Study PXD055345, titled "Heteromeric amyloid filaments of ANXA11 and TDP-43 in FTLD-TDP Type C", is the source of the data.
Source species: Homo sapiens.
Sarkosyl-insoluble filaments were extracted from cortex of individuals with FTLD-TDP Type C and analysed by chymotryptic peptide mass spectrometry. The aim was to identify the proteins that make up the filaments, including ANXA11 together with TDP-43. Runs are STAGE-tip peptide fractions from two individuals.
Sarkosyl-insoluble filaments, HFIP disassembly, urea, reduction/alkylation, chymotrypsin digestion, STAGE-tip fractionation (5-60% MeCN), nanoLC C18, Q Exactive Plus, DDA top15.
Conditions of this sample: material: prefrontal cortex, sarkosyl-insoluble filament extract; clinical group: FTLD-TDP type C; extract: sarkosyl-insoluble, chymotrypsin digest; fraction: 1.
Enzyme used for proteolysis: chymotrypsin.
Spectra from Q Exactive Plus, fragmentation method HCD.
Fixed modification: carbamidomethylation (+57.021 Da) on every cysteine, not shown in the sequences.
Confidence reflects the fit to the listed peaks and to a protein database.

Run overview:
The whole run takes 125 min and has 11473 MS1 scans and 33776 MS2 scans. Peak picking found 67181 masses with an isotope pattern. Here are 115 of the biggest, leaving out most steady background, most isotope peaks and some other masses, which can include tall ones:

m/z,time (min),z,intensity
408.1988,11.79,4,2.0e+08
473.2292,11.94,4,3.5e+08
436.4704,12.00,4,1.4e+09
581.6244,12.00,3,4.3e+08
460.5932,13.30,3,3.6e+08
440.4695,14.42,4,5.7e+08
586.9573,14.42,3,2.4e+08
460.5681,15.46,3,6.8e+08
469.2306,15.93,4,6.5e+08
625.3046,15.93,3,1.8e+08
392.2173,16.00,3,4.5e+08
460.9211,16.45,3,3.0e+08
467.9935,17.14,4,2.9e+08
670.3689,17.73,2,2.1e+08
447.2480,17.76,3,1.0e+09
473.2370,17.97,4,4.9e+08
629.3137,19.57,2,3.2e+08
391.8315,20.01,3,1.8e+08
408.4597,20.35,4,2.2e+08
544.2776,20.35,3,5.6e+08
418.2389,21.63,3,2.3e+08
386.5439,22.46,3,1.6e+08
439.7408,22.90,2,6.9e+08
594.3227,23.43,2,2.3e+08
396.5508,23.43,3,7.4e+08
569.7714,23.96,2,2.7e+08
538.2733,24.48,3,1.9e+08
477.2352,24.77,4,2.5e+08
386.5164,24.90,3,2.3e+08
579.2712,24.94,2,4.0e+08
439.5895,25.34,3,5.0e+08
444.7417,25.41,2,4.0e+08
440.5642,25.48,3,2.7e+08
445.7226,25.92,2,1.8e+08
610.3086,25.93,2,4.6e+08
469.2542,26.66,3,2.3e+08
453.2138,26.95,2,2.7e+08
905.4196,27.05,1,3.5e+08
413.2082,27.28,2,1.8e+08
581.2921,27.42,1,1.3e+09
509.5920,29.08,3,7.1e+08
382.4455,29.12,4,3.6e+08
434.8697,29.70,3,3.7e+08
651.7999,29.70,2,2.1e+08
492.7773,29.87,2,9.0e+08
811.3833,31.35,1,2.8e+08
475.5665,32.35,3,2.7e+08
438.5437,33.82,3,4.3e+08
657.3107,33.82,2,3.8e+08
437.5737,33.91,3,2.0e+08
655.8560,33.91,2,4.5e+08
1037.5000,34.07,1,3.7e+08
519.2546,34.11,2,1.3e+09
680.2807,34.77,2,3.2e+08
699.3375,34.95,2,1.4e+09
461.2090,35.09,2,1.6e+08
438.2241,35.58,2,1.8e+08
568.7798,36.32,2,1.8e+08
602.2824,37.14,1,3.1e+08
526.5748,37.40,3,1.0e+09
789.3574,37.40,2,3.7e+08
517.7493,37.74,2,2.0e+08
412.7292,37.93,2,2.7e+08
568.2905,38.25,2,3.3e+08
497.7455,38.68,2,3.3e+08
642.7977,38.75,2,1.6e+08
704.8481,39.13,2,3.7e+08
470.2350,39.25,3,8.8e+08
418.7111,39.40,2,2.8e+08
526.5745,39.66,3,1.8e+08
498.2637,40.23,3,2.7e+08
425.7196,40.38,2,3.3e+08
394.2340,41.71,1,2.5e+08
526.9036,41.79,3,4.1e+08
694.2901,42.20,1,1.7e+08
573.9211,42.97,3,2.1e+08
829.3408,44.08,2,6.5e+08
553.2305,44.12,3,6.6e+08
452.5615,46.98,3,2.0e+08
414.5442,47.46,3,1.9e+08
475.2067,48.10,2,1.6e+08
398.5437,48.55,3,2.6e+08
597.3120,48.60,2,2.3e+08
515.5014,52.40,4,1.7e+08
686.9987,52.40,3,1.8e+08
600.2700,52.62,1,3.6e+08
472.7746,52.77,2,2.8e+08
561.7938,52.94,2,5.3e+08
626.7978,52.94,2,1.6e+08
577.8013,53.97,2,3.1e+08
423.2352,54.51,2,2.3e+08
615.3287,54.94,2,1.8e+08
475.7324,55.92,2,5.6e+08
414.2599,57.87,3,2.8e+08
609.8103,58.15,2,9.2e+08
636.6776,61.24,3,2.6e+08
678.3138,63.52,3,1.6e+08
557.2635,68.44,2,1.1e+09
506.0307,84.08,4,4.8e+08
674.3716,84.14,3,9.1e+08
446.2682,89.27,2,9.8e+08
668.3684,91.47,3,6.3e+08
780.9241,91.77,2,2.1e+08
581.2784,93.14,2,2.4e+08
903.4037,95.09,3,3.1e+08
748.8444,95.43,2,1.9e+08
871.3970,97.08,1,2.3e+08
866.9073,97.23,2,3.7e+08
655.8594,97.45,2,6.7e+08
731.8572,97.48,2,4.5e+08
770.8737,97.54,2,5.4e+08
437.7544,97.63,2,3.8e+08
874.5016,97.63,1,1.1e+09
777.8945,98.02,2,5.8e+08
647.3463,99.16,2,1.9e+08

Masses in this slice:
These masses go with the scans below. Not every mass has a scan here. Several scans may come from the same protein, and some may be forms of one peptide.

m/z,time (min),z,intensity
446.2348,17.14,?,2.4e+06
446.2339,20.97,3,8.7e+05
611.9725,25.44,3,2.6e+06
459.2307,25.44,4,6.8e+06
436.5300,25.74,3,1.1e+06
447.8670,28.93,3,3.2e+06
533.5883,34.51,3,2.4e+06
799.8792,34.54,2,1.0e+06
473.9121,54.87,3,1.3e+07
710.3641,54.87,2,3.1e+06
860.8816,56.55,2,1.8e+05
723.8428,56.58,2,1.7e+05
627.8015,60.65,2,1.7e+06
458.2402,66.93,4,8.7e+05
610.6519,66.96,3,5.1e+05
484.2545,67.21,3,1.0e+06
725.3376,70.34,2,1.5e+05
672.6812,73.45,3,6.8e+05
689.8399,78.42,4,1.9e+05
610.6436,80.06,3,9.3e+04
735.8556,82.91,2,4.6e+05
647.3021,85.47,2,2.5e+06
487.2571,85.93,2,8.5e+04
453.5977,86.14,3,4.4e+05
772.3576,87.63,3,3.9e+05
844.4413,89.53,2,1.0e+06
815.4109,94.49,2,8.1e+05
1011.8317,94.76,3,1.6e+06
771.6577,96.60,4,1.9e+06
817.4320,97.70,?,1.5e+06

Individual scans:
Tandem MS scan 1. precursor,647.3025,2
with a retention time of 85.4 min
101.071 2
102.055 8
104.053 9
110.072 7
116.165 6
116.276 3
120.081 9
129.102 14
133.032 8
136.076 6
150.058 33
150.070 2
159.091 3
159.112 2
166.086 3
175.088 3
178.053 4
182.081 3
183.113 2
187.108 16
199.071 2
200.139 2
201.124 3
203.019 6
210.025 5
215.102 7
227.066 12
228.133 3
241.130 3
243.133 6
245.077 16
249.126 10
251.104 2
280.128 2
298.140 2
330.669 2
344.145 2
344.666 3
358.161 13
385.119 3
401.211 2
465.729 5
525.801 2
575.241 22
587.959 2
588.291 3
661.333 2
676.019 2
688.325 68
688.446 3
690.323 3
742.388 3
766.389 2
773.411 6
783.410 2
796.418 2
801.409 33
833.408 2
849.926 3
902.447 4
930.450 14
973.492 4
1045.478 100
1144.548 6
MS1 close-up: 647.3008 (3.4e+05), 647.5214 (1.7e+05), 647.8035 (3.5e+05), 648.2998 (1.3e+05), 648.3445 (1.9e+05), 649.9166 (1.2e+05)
Fragment matches: {"102.055": "immonium E", "104.053": "immonium M", "150.058": "y1", "187.108": "DV-28 internal", "215.102": "DV internal", "227.066": "ED-18 internal", "241.130": "b2-17", "243.133": "IE internal", "245.077": "ED internal", "249.126": "y2", "344.145": "EDV internal", "344.666": "b6^2", "358.161": "IED internal", "401.211": "b7^2", "465.729": "b8^2", "575.241": "b5", "688.325": "b6", "773.411": "a7", "801.409": "b7", "930.450": "b8", "1045.478": "b9", "1144.548": "b10"}
Peptide call: TRDSDIIEDVM
Assignment confidence: 90%
Could also be: none found

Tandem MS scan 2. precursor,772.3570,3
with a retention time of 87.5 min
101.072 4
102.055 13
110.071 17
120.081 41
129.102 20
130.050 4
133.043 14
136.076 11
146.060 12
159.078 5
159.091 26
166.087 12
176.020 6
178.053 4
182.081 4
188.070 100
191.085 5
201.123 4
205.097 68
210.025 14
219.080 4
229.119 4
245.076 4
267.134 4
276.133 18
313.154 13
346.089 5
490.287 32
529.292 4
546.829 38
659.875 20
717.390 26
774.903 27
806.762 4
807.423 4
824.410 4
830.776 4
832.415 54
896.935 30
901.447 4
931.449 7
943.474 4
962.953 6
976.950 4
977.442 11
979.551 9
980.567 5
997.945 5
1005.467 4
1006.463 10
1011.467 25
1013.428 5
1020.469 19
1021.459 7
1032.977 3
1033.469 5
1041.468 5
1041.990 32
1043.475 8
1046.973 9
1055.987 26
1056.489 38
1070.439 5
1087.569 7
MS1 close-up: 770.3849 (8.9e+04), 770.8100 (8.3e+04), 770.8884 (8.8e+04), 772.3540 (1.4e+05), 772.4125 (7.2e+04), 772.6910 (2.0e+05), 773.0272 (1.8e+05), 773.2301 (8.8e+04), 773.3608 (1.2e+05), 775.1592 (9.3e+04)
Fragment matches: {"102.055": "immonium E", "120.081": "b2-17^2", "133.043": "immonium C(cam)", "159.091": "immonium W", "201.123": "DI-28 internal", "205.097": "y1", "229.119": "DI internal", "245.076": "ED internal", "276.133": "y2", "346.089": "DDD internal", "490.287": "b8^2", "546.829": "b9^2", "659.875": "b11^2", "717.390": "b12^2", "774.903": "b13^2", "832.415": "b14^2", "896.935": "b15^2", "976.950": "b16^2", "1011.467": "b17-18^2", "1020.469": "b17^2", "1046.973": "b18-18^2", "1055.987": "b18^2", "1056.489": "b18^2 13C"}
Peptide call: VRRIPLEDIPEDDDECSAW
Assignment confidence: 99%
Could also be: none found
Source protein: 1-acyl-sn-glycerol-3-phosphate acyltransferase delta (AGPAT4, Q9NRZ5)

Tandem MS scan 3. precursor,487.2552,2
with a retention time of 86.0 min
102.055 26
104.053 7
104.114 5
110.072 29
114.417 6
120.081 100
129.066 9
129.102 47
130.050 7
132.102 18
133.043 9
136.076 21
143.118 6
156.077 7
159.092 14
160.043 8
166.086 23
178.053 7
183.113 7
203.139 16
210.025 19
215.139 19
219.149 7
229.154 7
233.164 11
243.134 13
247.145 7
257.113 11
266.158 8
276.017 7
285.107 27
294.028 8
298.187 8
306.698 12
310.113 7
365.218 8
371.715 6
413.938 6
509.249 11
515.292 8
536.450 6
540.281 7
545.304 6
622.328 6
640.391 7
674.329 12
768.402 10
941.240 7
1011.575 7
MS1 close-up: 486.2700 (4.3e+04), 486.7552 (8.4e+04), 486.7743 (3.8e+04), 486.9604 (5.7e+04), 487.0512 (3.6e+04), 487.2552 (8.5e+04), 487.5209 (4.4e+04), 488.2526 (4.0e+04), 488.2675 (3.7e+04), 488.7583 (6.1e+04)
Fragment matches: none
Peptide call: no peptide assigned

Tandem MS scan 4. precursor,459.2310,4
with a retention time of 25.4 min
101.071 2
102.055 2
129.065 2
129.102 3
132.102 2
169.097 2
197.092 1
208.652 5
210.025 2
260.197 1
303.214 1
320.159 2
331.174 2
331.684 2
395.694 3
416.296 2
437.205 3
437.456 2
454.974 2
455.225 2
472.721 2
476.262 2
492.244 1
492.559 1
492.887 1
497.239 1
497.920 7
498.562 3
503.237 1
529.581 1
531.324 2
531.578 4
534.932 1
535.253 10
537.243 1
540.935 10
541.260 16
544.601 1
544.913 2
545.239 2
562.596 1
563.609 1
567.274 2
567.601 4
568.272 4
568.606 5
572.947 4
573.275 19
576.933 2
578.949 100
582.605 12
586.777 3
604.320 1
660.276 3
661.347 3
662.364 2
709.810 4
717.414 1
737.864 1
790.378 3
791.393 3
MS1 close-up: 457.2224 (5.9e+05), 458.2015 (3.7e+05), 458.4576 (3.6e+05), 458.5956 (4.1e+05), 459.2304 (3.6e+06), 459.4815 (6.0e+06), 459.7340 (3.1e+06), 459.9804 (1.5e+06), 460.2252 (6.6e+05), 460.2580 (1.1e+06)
Fragment matches: {"102.055": "immonium E", "132.102": "y1", "197.092": "b2-17", "208.652": "y3^2", "260.197": "y2", "331.684": "y5^2", "416.296": "y3", "454.974": "p-17^4", "455.225": "p-17^4 13C", "497.920": "y11^3", "531.324": "y4", "540.935": "y12^3", "568.272": "b13^3", "568.606": "b13^3 13C", "578.949": "y13^3", "586.777": "b9^2", "662.364": "y5", "709.810": "b11^2", "737.864": "y11-17^2"}
Peptide call: VNEVRRCEEMDRKL
Assignment confidence: 99%
Could also be: none found
Source protein: V-type proton ATPase 116 kDa subunit a 1 (ATP6V0A1, Q93050)
Looks chimeric with: GAEGQRPGF [z=2] - b2 129.065, y3 320.159, y4 476.262, y5 604.320, y7 790.378

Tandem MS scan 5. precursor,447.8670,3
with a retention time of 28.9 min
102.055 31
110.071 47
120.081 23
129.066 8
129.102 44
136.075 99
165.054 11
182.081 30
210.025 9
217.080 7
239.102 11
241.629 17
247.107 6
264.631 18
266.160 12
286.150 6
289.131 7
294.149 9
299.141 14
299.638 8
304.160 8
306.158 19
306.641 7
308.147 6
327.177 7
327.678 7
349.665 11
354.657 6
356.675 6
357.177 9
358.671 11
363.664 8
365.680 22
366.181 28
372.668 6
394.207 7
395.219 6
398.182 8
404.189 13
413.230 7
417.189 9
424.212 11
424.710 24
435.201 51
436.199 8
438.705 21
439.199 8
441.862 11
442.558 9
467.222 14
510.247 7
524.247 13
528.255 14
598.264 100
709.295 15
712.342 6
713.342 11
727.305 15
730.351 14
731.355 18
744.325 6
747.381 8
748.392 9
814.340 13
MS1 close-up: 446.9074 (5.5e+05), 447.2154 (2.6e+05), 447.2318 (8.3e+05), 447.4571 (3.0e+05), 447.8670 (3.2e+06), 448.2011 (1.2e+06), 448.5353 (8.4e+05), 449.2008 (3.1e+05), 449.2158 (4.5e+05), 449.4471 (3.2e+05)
Fragment matches: {"102.055": "immonium E", "110.071": "immonium H", "120.081": "immonium F", "136.075": "immonium Y", "217.080": "SE internal", "264.631": "b4^2", "266.160": "b2", "286.150": "ER internal", "289.131": "y2-17", "299.141": "b5-18^2", "299.638": "y4^2", "306.158": "y2", "308.147": "b5^2", "363.664": "b6-18^2", "372.668": "b6^2", "395.219": "b3-18", "413.230": "b3", "417.189": "y3-18", "435.201": "y3", "441.862": "p-18^3", "510.247": "b4-18", "528.255": "b4", "598.264": "y4", "709.295": "y5-18", "727.305": "y5", "744.325": "b6", "814.340": "y6"}
Peptide call: HKFDSEYERM
Assignment confidence: 99%
Could also be: none found
Source protein: Matrin-3 (MATR3, P43243)

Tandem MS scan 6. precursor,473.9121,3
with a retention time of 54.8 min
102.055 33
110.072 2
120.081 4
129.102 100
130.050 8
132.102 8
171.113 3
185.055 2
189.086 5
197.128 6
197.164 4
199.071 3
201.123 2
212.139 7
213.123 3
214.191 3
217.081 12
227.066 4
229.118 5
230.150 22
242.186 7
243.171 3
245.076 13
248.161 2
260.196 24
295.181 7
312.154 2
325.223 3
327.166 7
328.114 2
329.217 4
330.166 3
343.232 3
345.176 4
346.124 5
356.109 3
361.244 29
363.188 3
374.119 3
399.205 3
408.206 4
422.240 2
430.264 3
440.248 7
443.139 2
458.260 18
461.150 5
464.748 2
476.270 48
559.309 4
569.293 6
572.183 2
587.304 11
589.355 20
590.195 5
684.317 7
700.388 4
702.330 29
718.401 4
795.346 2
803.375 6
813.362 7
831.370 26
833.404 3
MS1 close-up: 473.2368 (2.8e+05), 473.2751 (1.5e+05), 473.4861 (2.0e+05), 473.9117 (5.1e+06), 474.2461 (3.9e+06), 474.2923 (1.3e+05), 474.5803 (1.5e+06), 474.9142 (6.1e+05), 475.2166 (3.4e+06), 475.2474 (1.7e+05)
Fragment matches: {"102.055": "immonium E", "132.102": "y1", "189.086": "SE-28 internal", "199.071": "SE-18 internal", "201.123": "IS internal", "212.139": "TK-18 internal", "214.191": "a2", "217.081": "SE internal", "227.066": "ED-18 internal", "229.118": "LD internal", "230.150": "TK internal", "242.186": "b2", "243.171": "y2-17", "245.076": "ED internal", "260.196": "y2", "295.181": "y5^2", "312.154": "ISE-18 internal", "327.166": "DTK-18 internal", "328.114": "SEE-18 internal", "329.217": "b3", "330.166": "ISE internal", "343.232": "y3-18", "345.176": "DTK internal", "346.124": "SEE internal", "356.109": "EED-18 internal", "361.244": "y3", "374.119": "EED internal", "408.206": "y7-18^2", "430.264": "a4", "440.248": "b4-18", "458.260": "b4", "461.150": "SEED internal", "476.270": "y4", "559.309": "a5", "569.293": "b5-18", "587.304": "b5", "589.355": "y5", "684.317": "b6-18", "700.388": "y6-18", "702.330": "b6", "718.401": "y6", "803.375": "a7", "813.362": "b7-18", "831.370": "b7"}
Peptide call: KISEEDELDTKL
Assignment confidence: 99%
Could also be: none found
Source protein: Astrocytic phosphoprotein PEA-15 (PEA15, Q15121)

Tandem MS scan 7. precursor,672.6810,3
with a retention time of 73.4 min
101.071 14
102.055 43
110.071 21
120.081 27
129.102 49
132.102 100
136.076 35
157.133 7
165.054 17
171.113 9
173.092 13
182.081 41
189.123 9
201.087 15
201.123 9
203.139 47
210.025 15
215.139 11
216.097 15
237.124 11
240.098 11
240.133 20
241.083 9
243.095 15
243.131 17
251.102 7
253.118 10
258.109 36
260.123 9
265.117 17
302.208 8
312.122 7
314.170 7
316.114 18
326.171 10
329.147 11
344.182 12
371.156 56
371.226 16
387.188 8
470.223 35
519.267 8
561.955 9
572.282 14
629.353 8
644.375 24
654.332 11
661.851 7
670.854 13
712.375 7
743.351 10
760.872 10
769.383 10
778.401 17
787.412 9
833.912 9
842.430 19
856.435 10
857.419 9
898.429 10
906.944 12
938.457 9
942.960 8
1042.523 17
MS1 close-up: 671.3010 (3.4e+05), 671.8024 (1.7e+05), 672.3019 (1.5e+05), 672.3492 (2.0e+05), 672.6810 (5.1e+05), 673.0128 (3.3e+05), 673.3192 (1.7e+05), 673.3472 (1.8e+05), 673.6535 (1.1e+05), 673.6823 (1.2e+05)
Fragment matches: {"101.071": "immonium Q", "102.055": "a1", "132.102": "y1", "203.139": "y2", "240.133": "b2-18", "314.170": "y3-18", "371.226": "b3", "661.851": "b11-18^2", "670.854": "b11^2", "712.375": "b12-18^2", "743.351": "b6", "769.383": "b13-18^2", "778.401": "b13^2", "833.912": "b14-17^2", "842.430": "b14^2", "856.435": "b7", "898.429": "b15-17^2", "906.944": "b15^2"}
Peptide call: EKIENELKEINTNQEAL selected as M+1
Assignment confidence: 99%
Could also be: none found
Source protein: V-type proton ATPase 116 kDa subunit a 1 (ATP6V0A1, Q93050)

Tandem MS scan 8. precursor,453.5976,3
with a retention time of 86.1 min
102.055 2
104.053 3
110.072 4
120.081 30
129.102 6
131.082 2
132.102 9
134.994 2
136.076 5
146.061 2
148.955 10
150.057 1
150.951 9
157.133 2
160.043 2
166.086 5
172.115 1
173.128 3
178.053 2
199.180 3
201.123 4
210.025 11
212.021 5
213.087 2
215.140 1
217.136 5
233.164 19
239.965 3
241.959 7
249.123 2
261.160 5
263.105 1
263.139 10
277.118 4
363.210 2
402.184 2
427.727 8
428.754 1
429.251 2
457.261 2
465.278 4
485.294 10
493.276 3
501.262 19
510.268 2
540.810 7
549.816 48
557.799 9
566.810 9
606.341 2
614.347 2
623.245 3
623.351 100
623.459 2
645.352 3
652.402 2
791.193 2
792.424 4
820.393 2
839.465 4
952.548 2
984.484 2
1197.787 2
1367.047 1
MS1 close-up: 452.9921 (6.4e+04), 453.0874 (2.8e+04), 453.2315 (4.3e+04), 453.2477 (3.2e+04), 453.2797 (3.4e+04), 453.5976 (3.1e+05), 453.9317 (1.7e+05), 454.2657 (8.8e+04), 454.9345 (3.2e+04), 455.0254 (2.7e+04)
Fragment matches: {"102.055": "immonium E", "120.081": "immonium F", "132.102": "y1", "173.128": "IS-28 internal", "201.123": "IS internal", "213.087": "PD internal", "233.164": "a2", "249.123": "FE-28 internal", "261.160": "b2", "277.118": "FE internal", "428.754": "y7^2", "457.261": "y4", "485.294": "y8^2", "540.810": "y9-18^2", "549.816": "y9^2", "557.799": "b9^2", "614.347": "b10^2", "623.351": "y10^2", "839.465": "y7-17", "952.548": "y8-17"}
Peptide call: IFEISRRPDLL
Assignment confidence: 99%
Could also be: none found
Source protein: Astrocytic phosphoprotein PEA-15 (PEA15, Q15121)

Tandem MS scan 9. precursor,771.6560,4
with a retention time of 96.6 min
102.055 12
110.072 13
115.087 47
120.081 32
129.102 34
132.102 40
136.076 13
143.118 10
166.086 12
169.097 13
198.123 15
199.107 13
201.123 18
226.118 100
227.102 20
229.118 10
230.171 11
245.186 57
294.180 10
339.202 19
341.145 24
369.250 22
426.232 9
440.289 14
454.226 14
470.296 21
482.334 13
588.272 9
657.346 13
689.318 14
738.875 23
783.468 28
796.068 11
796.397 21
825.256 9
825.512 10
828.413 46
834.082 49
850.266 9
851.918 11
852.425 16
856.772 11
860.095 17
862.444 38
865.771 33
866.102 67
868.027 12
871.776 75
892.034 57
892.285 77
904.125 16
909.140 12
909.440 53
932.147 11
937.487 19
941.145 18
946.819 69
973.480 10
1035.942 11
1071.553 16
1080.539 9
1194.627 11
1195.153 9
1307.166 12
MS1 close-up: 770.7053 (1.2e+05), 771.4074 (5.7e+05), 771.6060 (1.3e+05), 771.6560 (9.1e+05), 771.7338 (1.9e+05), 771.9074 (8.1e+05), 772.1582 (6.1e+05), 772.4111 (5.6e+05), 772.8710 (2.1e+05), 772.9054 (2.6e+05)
Fragment matches: {"102.055": "immonium E", "132.102": "y1", "136.076": "immonium Y", "143.118": "a2", "245.186": "y2", "339.202": "LPQ internal", "341.145": "PEN internal", "440.289": "KITP internal", "454.226": "PENL internal", "470.296": "y4", "657.346": "b12^2", "738.875": "b13^2", "796.068": "b21^3", "796.397": "b21^3 13C", "828.413": "b8", "834.082": "b22^3", "851.918": "b15^2", "852.425": "b15^2 13C", "871.776": "b23^3", "904.125": "b24^3", "909.440": "b16^2", "946.819": "b25^3", "973.480": "b17^2", "1071.553": "b19-18^2", "1080.539": "b19^2", "1307.166": "b23^2"}
Peptide call: GLSARDLDELSRYPEDKITPENLPQIL selected as M+1
Assignment confidence: 95%
Could also be: none found
Source protein: Matrin-3 (MATR3, P43243)

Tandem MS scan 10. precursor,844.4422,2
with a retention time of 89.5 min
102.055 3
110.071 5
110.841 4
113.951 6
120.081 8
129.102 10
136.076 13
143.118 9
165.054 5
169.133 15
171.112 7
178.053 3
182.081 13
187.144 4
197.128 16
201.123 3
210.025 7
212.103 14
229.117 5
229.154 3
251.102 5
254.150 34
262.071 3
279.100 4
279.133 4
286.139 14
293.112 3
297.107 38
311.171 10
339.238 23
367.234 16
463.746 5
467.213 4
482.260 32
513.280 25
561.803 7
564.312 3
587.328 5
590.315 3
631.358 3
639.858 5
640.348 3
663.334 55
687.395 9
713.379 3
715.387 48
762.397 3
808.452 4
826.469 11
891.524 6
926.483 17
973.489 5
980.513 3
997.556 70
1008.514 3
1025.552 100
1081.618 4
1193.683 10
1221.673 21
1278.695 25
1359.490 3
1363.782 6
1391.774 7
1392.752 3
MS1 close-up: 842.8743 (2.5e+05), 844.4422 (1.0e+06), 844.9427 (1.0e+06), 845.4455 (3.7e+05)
Fragment matches: {"136.076": "immonium Y", "143.118": "IG-28 internal", "169.133": "VP-28 internal", "171.112": "IG internal", "182.081": "y1", "197.128": "VP internal", "201.123": "ID-28 internal", "212.103": "PN internal", "229.117": "ID internal", "254.150": "PVG internal", "279.100": "y2-18", "286.139": "GID internal", "297.107": "y2", "311.171": "PNV internal", "367.234": "PVGI internal", "463.746": "b8^2", "467.213": "y4", "482.260": "PVGID internal", "513.280": "b9^2", "561.803": "b10^2", "564.312": "PNVPVG internal", "587.328": "b5", "663.334": "y6", "687.395": "a6", "715.387": "b6", "762.397": "y7", "926.483": "b8", "973.489": "y9", "997.556": "a9", "1025.552": "b9", "1193.683": "a11", "1221.673": "b11", "1278.695": "b12", "1363.782": "a13", "1391.774": "b13"}
Peptide call: RIGPYQPNVPVGIDY
Assignment confidence: 99%
Could also be: none found
Source protein: Matrin-3 (MATR3, P43243)

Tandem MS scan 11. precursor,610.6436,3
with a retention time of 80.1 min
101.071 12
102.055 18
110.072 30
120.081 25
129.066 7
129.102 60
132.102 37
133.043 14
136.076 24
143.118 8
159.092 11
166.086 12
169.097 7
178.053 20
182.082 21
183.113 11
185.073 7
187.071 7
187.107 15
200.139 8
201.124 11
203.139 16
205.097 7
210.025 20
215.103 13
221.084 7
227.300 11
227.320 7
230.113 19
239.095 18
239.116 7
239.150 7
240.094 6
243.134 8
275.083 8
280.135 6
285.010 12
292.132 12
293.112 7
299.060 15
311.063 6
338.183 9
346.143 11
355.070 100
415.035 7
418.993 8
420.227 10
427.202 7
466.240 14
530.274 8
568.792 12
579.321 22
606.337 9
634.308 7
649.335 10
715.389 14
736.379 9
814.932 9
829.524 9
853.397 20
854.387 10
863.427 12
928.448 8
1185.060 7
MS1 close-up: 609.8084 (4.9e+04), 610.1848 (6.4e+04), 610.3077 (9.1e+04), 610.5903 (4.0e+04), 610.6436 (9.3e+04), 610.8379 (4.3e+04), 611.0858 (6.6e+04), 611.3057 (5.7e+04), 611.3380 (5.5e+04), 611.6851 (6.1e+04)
Fragment matches: {"101.071": "immonium Q", "110.072": "immonium H", "132.102": "y1", "133.043": "immonium C(cam)", "239.116": "b2", "292.132": "y2", "420.227": "y3", "427.202": "b7^2", "466.240": "b4", "530.274": "y4-18", "579.321": "b5", "649.335": "y5", "853.397": "b7", "863.427": "y7"}
Peptide call: HTLNLCNIDVTQKCL selected as M+1
Assignment confidence: 90%
Could also be: none found
Source protein: V-type proton ATPase 116 kDa subunit a 1 (ATP6V0A1, Q93050)

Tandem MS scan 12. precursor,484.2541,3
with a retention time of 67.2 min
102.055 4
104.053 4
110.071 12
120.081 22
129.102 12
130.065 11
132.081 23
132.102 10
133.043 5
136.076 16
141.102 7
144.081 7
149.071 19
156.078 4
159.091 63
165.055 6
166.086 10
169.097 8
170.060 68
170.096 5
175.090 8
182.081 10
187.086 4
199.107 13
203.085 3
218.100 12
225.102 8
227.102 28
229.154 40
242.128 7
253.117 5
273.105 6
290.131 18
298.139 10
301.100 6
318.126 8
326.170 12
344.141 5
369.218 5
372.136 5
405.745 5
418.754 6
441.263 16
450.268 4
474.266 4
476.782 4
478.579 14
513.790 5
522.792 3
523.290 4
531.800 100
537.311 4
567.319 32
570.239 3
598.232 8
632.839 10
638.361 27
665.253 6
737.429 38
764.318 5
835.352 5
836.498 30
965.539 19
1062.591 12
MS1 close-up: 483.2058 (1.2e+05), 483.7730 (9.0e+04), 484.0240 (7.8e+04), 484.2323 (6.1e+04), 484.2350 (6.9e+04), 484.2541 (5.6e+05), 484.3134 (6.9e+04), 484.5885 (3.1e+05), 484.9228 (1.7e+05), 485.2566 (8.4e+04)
Fragment matches: {"102.055": "immonium E", "104.053": "immonium M", "136.076": "immonium Y", "141.102": "AP-28 internal", "159.091": "immonium W", "169.097": "AP internal", "175.090": "MA-28 internal", "182.081": "y1", "199.107": "PE-28 internal", "203.085": "MA internal", "227.102": "PE internal", "253.117": "y2", "290.131": "a2", "298.139": "APE internal", "318.126": "b2", "326.170": "PEV internal", "369.218": "y6^2", "418.754": "y7^2", "474.266": "y8-18^2", "478.579": "p-17^3", "522.792": "y9-18^2", "523.290": "y9-17^2", "531.800": "y9^2", "537.311": "y4", "567.319": "y10^2", "632.839": "y11^2", "638.361": "y5", "737.429": "y6", "836.498": "y7", "965.539": "y8", "1062.591": "y9"}
Peptide call: WMAPEVVTRKAY
Assignment confidence: 99%
Could also be: none found
Source protein: Serine/threonine-protein kinase PAK 1 (PAK1, Q13153) (or a close relative)

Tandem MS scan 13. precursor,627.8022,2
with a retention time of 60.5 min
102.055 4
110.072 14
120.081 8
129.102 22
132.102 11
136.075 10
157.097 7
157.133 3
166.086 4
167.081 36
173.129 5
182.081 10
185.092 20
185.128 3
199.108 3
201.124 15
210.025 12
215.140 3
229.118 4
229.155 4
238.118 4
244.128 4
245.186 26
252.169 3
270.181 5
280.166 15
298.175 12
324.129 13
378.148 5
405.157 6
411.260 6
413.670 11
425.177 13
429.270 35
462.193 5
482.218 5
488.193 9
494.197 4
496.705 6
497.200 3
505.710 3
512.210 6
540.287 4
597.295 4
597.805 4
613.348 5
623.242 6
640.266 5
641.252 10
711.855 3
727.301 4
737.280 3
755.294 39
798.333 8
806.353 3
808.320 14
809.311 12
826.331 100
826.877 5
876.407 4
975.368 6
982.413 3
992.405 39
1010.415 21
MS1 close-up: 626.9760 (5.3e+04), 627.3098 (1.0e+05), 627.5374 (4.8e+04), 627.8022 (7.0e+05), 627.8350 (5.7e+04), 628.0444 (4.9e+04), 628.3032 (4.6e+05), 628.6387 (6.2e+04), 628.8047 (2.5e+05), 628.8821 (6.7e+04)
Fragment matches: {"102.055": "immonium E", "110.072": "immonium H", "132.102": "y1", "157.097": "PS-28 internal", "167.081": "PS-18 internal", "173.129": "SL-28 internal", "185.092": "PS internal", "201.124": "SL internal", "245.186": "y2", "280.166": "PSL-18 internal", "298.175": "PSL internal", "324.129": "b3", "378.148": "b7^2", "405.157": "b8-17^2", "411.260": "y4-18", "413.670": "b8^2", "425.177": "b4", "429.270": "y4", "462.193": "b9^2", "494.197": "b5-18", "496.705": "b10-18^2", "497.200": "b10-17^2", "505.710": "b10^2", "512.210": "b5", "623.242": "b6-18", "641.252": "b6", "727.301": "a7", "737.280": "b7-18", "755.294": "b7", "798.333": "a8", "808.320": "b8-18", "809.311": "b8-17", "826.331": "b8", "992.405": "b10-18", "1010.415": "b10"}
Peptide call: DAHTSENAPSLL
Assignment confidence: 99%
Could also be: none found
Source protein: V-type proton ATPase 116 kDa subunit a 1 (ATP6V0A1, Q93050)

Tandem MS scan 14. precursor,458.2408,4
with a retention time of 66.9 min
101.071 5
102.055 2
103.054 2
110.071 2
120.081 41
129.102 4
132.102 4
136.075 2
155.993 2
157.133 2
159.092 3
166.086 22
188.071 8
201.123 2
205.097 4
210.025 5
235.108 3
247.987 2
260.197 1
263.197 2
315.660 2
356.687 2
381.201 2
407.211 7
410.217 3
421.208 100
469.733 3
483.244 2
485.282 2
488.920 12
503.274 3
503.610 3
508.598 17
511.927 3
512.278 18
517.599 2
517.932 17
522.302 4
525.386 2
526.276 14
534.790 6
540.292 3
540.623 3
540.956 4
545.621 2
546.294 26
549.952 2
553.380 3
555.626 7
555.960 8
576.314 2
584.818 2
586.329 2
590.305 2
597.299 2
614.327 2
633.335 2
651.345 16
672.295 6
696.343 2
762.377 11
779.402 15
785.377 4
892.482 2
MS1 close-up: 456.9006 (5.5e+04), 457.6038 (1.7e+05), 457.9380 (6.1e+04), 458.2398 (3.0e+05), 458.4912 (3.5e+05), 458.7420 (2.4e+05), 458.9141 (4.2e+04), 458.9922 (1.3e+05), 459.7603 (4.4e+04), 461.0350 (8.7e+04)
Fragment matches: {"101.071": "immonium Q", "102.055": "a1", "120.081": "immonium F", "166.086": "y1", "201.123": "SL internal", "315.660": "b5^2", "381.201": "y6-18^2", "421.208": "b8^2", "469.733": "b9^2", "488.920": "b13^3", "517.932": "b14^3", "522.302": "y4", "526.276": "b10^2", "555.626": "b15^3", "555.960": "b15^3 13C", "590.305": "b11^2", "633.335": "y5-18", "651.345": "y5", "762.377": "y6-17", "779.402": "y6", "892.482": "y7"}
Peptide call: ERMGRGPGPLQERSLF
Assignment confidence: 99%
Could also be: none found
Source protein: Matrin-3 (MATR3, P43243)

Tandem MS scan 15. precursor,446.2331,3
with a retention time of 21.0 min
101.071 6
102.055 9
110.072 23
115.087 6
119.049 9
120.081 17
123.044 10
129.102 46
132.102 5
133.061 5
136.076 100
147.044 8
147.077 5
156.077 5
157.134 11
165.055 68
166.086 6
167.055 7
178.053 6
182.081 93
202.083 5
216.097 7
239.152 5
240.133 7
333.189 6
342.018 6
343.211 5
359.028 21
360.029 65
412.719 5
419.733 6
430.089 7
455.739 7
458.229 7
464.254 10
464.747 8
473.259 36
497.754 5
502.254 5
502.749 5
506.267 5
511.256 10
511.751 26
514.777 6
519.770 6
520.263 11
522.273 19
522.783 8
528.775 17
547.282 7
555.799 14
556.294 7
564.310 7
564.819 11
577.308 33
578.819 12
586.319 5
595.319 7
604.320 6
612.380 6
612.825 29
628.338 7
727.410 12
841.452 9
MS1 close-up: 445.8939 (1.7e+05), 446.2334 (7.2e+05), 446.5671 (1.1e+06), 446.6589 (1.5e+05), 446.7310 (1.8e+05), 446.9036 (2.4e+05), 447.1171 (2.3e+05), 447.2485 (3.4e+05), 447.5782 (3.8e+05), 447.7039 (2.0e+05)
Fragment matches: {"101.071": "immonium Q", "102.055": "immonium E", "120.081": "b2-17^2", "136.076": "immonium Y", "182.081": "y1", "239.152": "b2-17", "343.211": "a3", "412.719": "b7-17^2", "455.739": "b8-18^2", "464.747": "b8^2", "519.770": "b9-18^2", "520.263": "b9-17^2", "528.775": "b9^2", "628.338": "b5", "727.410": "b6", "841.452": "b7"}
Peptide call: VRDKEVNSQVY
Assignment confidence: 99%
Could also be: none found
Source protein: Probable phospholipid-transporting ATPase IIA (ATP9A, O75110)

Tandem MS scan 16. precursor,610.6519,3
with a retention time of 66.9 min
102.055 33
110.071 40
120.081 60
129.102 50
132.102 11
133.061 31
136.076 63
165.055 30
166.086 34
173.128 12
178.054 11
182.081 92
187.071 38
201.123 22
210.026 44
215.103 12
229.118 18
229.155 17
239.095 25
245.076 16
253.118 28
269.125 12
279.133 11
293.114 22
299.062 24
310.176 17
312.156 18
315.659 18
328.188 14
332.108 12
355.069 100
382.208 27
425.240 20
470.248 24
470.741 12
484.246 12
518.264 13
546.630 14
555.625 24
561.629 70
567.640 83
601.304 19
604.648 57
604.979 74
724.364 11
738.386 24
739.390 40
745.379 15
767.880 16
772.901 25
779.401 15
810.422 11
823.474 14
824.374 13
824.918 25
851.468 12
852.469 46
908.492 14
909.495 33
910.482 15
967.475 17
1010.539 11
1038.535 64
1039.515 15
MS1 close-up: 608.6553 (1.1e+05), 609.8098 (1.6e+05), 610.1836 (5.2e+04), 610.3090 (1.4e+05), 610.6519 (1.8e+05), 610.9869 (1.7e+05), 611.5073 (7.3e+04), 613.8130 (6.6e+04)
The same neutral mass as scan 14, in a different charge state and at about the same time. Shared peaks include scan 14's b5^2, y1 and y6.
Fragment matches: {"102.055": "a1", "120.081": "immonium F", "166.086": "y1", "269.125": "b2-17", "315.659": "b5^2", "567.640": "y15^3", "604.648": "p-18^3", "604.979": "p-17^3", "724.364": "b13-17^2", "767.880": "b14-17^2", "772.901": "y14^2", "779.401": "y6", "824.374": "b8-17"}
Peptide call: ERMGRGPGPLQERSLF
Assignment confidence: 90%
Could also be: none found
Source protein: Matrin-3 (MATR3, P43243)

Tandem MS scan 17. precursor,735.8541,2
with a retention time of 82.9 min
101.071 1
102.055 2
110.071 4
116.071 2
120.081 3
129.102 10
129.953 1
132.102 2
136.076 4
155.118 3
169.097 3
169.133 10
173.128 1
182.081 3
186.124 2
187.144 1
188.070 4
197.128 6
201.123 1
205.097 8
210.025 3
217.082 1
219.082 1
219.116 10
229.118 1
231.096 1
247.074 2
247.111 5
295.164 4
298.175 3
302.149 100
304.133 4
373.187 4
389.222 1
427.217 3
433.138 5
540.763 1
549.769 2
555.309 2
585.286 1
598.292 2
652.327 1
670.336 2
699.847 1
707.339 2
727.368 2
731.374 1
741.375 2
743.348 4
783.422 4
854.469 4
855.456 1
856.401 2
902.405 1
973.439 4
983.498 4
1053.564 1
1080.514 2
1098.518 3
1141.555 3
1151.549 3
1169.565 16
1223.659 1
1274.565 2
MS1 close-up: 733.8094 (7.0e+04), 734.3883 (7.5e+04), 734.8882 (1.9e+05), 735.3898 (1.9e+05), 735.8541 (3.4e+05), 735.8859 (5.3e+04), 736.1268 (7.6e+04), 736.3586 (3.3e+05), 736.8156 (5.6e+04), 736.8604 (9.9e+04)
Fragment matches: {"102.055": "immonium E", "169.097": "AP internal", "169.133": "a2", "173.128": "VT-28 internal", "197.128": "b2", "201.123": "VT internal", "205.097": "y1", "229.118": "DL internal", "231.096": "TE internal", "298.175": "b3", "302.149": "y2", "373.187": "y3", "427.217": "b4", "540.763": "b10-18^2", "549.769": "b10^2", "555.309": "b5", "585.286": "b11^2", "652.327": "b6-18", "670.336": "b6", "783.422": "b7", "854.469": "b8", "983.498": "b9", "1080.514": "b10-18", "1098.518": "b10", "1151.549": "b11-18", "1169.565": "b11", "1274.565": "y11"}
Peptide call: PVTEKDLAEDAPW
Assignment confidence: 90%
Could also be: none found
Source protein: Filamin-B (FLNB, O75369)

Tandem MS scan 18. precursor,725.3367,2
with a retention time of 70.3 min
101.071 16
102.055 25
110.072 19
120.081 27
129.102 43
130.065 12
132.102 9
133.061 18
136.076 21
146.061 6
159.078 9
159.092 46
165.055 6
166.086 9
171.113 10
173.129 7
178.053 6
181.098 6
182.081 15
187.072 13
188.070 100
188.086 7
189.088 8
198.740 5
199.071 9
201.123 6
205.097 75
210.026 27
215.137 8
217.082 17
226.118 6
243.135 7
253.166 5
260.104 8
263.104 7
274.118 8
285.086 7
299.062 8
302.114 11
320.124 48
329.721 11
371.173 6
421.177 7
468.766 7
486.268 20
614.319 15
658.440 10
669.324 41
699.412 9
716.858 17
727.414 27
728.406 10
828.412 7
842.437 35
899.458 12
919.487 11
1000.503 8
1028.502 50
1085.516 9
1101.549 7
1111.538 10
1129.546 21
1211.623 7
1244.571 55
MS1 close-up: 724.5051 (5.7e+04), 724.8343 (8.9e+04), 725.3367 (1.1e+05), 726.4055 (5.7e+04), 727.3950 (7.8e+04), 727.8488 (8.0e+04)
Fragment matches: {"101.071": "immonium Q", "102.055": "immonium E", "159.092": "immonium W", "205.097": "y1", "253.166": "b2-17", "302.114": "y2-18", "320.124": "y2", "421.177": "y3", "486.268": "b4", "699.412": "a6", "727.414": "b6", "842.437": "b7", "899.458": "b8", "1000.503": "a9", "1028.502": "b9", "1101.549": "a10", "1111.538": "b10-18", "1129.546": "b10", "1244.571": "b11"}
Peptide call: LRTDQLDGETDW selected as M+1
Assignment confidence: 95%
Could also be: none found
Source protein: Probable phospholipid-transporting ATPase IIA (ATP9A, O75110) (or a close relative)

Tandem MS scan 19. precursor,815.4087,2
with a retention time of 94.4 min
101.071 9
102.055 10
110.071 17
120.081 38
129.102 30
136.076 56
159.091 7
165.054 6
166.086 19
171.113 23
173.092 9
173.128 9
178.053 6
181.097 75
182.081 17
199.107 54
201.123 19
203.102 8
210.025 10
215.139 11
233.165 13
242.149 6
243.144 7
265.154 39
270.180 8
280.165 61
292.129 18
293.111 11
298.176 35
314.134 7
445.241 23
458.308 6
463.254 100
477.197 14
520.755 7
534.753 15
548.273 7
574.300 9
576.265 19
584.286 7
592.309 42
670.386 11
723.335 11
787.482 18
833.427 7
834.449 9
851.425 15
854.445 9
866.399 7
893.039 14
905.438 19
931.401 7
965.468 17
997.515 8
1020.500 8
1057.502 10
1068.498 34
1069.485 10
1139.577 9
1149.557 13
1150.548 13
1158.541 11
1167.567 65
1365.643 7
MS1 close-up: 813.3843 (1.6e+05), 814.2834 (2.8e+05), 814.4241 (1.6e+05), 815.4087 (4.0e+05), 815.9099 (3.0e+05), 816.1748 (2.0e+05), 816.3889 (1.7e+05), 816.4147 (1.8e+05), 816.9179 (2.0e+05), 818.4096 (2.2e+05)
Fragment matches: {"102.055": "immonium E", "120.081": "immonium F", "136.076": "immonium Y", "166.086": "y1", "171.113": "PT-28 internal", "173.128": "TV-28 internal", "181.097": "PT-18 internal", "199.107": "PT internal", "201.123": "TV internal", "203.102": "b2", "243.144": "NK internal", "265.154": "y2", "280.165": "VPT-18 internal", "293.111": "EY internal", "298.176": "VPT internal", "314.134": "PSE internal", "445.241": "b4", "463.254": "y4", "477.197": "PSEY internal", "534.753": "b9^2", "574.300": "b5-18", "576.265": "PSEYV internal", "584.286": "b10^2", "592.309": "b5", "905.438": "b8", "1020.500": "y9-18", "1068.498": "b9", "1139.577": "a10", "1149.557": "b10-18", "1150.548": "b10-17", "1167.567": "b10"}
Peptide call: TTNKFPSEYVPTVF
Assignment confidence: 99%
Could also be: none found
Source protein: Cell division control protein 42 homolog (CDC42, P60953)

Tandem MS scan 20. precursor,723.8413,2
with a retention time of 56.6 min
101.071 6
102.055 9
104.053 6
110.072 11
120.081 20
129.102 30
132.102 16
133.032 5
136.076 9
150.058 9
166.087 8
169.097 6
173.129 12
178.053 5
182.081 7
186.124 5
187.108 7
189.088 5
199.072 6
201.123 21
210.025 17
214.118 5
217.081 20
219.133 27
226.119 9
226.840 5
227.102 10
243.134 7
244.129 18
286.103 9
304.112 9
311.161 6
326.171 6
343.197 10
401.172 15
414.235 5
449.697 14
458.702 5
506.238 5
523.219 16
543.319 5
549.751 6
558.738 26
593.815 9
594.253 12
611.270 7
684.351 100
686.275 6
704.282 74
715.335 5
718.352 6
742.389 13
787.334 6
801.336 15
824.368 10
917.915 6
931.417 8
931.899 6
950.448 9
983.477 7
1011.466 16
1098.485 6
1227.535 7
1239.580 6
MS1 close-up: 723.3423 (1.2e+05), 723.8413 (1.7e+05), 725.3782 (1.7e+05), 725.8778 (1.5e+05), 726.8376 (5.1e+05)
Fragment matches: {"102.055": "immonium E", "132.102": "y1", "201.123": "y2-18", "219.133": "y2", "286.103": "SES-18 internal", "304.112": "SES internal", "401.172": "b7^2", "449.697": "b8^2", "506.238": "b9^2", "549.751": "b10^2", "686.275": "b6-18", "704.282": "b6", "742.389": "y7", "801.336": "b7", "983.477": "a9", "1011.466": "b9", "1098.485": "b10", "1227.535": "b11"}
Peptide call: TREDSDPPISESL selected as M+1
Assignment confidence: 99%
Could also be: none found
Source protein: Probable phospholipid-transporting ATPase IIA (ATP9A, O75110)

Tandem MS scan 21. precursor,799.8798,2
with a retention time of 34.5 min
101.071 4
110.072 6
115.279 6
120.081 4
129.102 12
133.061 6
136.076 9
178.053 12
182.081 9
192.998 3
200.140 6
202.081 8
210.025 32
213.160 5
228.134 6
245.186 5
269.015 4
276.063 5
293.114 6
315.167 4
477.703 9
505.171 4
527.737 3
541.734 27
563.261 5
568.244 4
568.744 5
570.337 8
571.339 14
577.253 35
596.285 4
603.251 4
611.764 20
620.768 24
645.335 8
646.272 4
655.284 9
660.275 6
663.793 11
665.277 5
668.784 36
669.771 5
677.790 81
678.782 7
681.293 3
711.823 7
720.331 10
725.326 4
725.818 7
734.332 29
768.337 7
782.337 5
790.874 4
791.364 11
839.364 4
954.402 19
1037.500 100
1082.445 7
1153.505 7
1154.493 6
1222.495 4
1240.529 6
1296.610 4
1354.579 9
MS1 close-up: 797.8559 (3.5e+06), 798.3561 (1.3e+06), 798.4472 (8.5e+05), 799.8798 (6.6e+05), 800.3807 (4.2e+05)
Fragment matches: {"101.071": "immonium Q", "110.072": "immonium H", "200.140": "NI-28 internal", "202.081": "SN internal", "228.134": "NI internal", "245.186": "y2", "315.167": "SNI internal", "477.703": "b9^2", "541.734": "b10^2", "568.244": "b11-18^2", "568.744": "b11-17^2", "577.253": "b11^2", "596.285": "b5", "611.764": "b12-18^2", "620.768": "b12^2", "668.784": "b13-18^2", "677.790": "b13^2", "725.326": "b14-18^2", "725.818": "b14-17^2", "734.332": "b14^2", "768.337": "b7", "790.874": "p-18^2", "791.364": "p-17^2", "954.402": "b9", "1153.505": "b11", "1240.529": "b12", "1354.579": "b13"}
Peptide call: SSQHRGDADQASNIL
Assignment confidence: 99%
Could also be: none found
Source protein: Matrin-3 (MATR3, P43243)

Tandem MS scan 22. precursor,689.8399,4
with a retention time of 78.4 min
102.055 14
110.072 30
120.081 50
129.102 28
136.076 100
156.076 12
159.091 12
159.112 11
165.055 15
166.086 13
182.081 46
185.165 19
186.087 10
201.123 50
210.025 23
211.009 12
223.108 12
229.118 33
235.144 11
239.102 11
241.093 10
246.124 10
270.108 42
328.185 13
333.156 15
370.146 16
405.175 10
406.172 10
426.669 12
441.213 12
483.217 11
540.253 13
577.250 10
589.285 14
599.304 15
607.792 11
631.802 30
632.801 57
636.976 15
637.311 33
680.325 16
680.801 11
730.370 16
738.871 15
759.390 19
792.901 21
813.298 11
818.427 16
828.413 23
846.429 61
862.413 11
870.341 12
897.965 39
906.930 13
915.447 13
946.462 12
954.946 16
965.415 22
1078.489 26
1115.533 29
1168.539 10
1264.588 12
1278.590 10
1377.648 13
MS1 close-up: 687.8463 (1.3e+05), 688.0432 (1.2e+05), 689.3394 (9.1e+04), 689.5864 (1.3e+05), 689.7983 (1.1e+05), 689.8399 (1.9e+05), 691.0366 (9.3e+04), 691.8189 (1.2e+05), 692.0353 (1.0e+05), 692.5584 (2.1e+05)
Fragment matches: {"102.055": "immonium E", "110.072": "immonium H", "136.076": "immonium Y", "182.081": "y1", "185.165": "a2", "201.123": "LS internal", "270.108": "PGD internal", "406.172": "y3", "589.285": "y10^2", "632.801": "y11^2", "636.976": "y17^3", "637.311": "y17^3 13C", "680.325": "b13-18^2", "730.370": "y6-18", "738.871": "y13^2", "759.390": "b7", "828.413": "b8-18", "846.429": "b8", "862.413": "y7", "946.462": "y17-17^2", "954.946": "y17^2", "1078.489": "y9", "1115.533": "b11", "1264.588": "y11", "1278.590": "b12", "1377.648": "b13"}
Peptide call: LVRDSSTSPGDYVLSVSENSRVSHY selected as M+2
Assignment confidence: 90%
Could also be: none found
Source protein: Adapter molecule crk (CRK, P46108)

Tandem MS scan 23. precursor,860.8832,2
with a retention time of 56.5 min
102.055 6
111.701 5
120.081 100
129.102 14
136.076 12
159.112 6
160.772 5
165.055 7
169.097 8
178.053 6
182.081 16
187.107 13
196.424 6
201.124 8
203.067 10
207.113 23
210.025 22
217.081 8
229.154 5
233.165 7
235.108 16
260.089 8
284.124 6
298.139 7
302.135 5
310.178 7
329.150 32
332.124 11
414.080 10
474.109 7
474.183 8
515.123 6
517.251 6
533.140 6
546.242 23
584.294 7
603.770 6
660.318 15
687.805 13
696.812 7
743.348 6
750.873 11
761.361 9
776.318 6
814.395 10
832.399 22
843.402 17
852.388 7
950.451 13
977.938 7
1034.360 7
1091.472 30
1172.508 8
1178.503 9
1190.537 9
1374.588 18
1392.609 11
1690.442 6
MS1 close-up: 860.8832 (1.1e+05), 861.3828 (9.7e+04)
Fragment matches: {"102.055": "immonium E", "120.081": "immonium F", "136.076": "immonium Y", "159.112": "a2", "169.097": "b2-18", "182.081": "y1", "187.107": "b2", "203.067": "DS internal", "207.113": "SF-28 internal", "217.081": "SE internal", "235.108": "SF internal", "260.089": "SGD internal", "284.124": "ETA-18 internal", "298.139": "b3-18", "302.135": "ETA internal", "329.150": "y2", "546.242": "b11^2", "660.318": "b6", "687.805": "b14-18^2", "696.812": "b14^2", "743.348": "b7-18", "761.361": "b7", "814.395": "b8-18", "832.399": "b8", "1091.472": "b11", "1190.537": "b12", "1374.588": "b14-18", "1392.609": "b14"}
Peptide call: VSESKETASGDVDSFY
Assignment confidence: 99%
Could also be: none found
Source protein: Protein XRP2 (RP2, O75695)

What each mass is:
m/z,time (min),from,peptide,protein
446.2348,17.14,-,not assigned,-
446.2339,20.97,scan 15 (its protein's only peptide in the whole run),VRDKEVNSQVY,ATP9A (rests on one peptide)
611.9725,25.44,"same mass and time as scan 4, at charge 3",VNEVRRCEEMDRKL,ATP6V0A1
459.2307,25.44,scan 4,VNEVRRCEEMDRKL,ATP6V0A1
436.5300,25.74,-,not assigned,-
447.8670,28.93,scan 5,HKFDSEYERM,MATR3
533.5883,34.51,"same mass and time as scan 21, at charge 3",SSQHRGDADQASNIL,MATR3
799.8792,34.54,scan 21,SSQHRGDADQASNIL,MATR3
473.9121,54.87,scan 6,KISEEDELDTKL,PEA15
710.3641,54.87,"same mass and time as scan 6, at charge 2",KISEEDELDTKL,PEA15
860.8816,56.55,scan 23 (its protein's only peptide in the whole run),VSESKETASGDVDSFY,RP2 (rests on one peptide)
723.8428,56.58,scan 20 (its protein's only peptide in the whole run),TREDSDPPISESL selected as M+1,ATP9A (rests on one peptide)
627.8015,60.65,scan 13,DAHTSENAPSLL,ATP6V0A1
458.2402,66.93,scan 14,ERMGRGPGPLQERSLF,MATR3
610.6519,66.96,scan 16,ERMGRGPGPLQERSLF,MATR3
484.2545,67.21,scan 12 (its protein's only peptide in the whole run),WMAPEVVTRKAY,PAK1 (or a close relative) (rests on one peptide)
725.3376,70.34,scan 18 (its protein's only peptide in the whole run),LRTDQLDGETDW selected as M+1,ATP9A (or a close relative) (rests on one peptide)
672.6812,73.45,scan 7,EKIENELKEINTNQEAL selected as M+1,ATP6V0A1
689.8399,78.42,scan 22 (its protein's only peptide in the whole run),LVRDSSTSPGDYVLSVSENSRVSHY selected as M+2,CRK (rests on one peptide)
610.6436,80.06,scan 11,HTLNLCNIDVTQKCL selected as M+1,ATP6V0A1
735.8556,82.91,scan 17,PVTEKDLAEDAPW,FLNB
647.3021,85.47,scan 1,TRDSDIIEDVM,-
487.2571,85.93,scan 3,not assigned,-
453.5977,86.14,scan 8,IFEISRRPDLL,PEA15
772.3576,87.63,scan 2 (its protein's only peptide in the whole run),VRRIPLEDIPEDDDECSAW,AGPAT4 (rests on one peptide)
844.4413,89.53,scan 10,RIGPYQPNVPVGIDY,MATR3
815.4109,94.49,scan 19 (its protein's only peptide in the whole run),TTNKFPSEYVPTVF,CDC42 (rests on one peptide)
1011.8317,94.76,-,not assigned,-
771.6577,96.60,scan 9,GLSARDLDELSRYPEDKITPENLPQIL selected as M+1,MATR3
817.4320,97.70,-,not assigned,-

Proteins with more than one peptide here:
- Scans 4, 7, 11 and 13: 4 peptides of V-type proton ATPase 116 kDa subunit a 1 (ATP6V0A1, Q93050). These scans cover residues 52-65, 102-118, 305-319 and 598-609 of its 837 residues.
- Scans 5, 9, 10, 14, 16 and 21: 5 peptides of Matrin-3 (MATR3, P43243). These scans cover residues 98-112, 116-142, 244-266 and 780-794 of its 847 residues.
- Scans 6 and 8: 2 peptides of Astrocytic phosphoprotein PEA-15 (PEA15, Q15121). These scans cover residues 66-76 and 88-99 of its 130 residues.
- Scans 15, 18 and 20: 3 peptides of Probable phospholipid-transporting ATPase IIA (ATP9A, O75110). These scans cover residues 129-139, 187-198 and 240-252 of its 1047 residues. 1 of the peptides could also come from a close relative.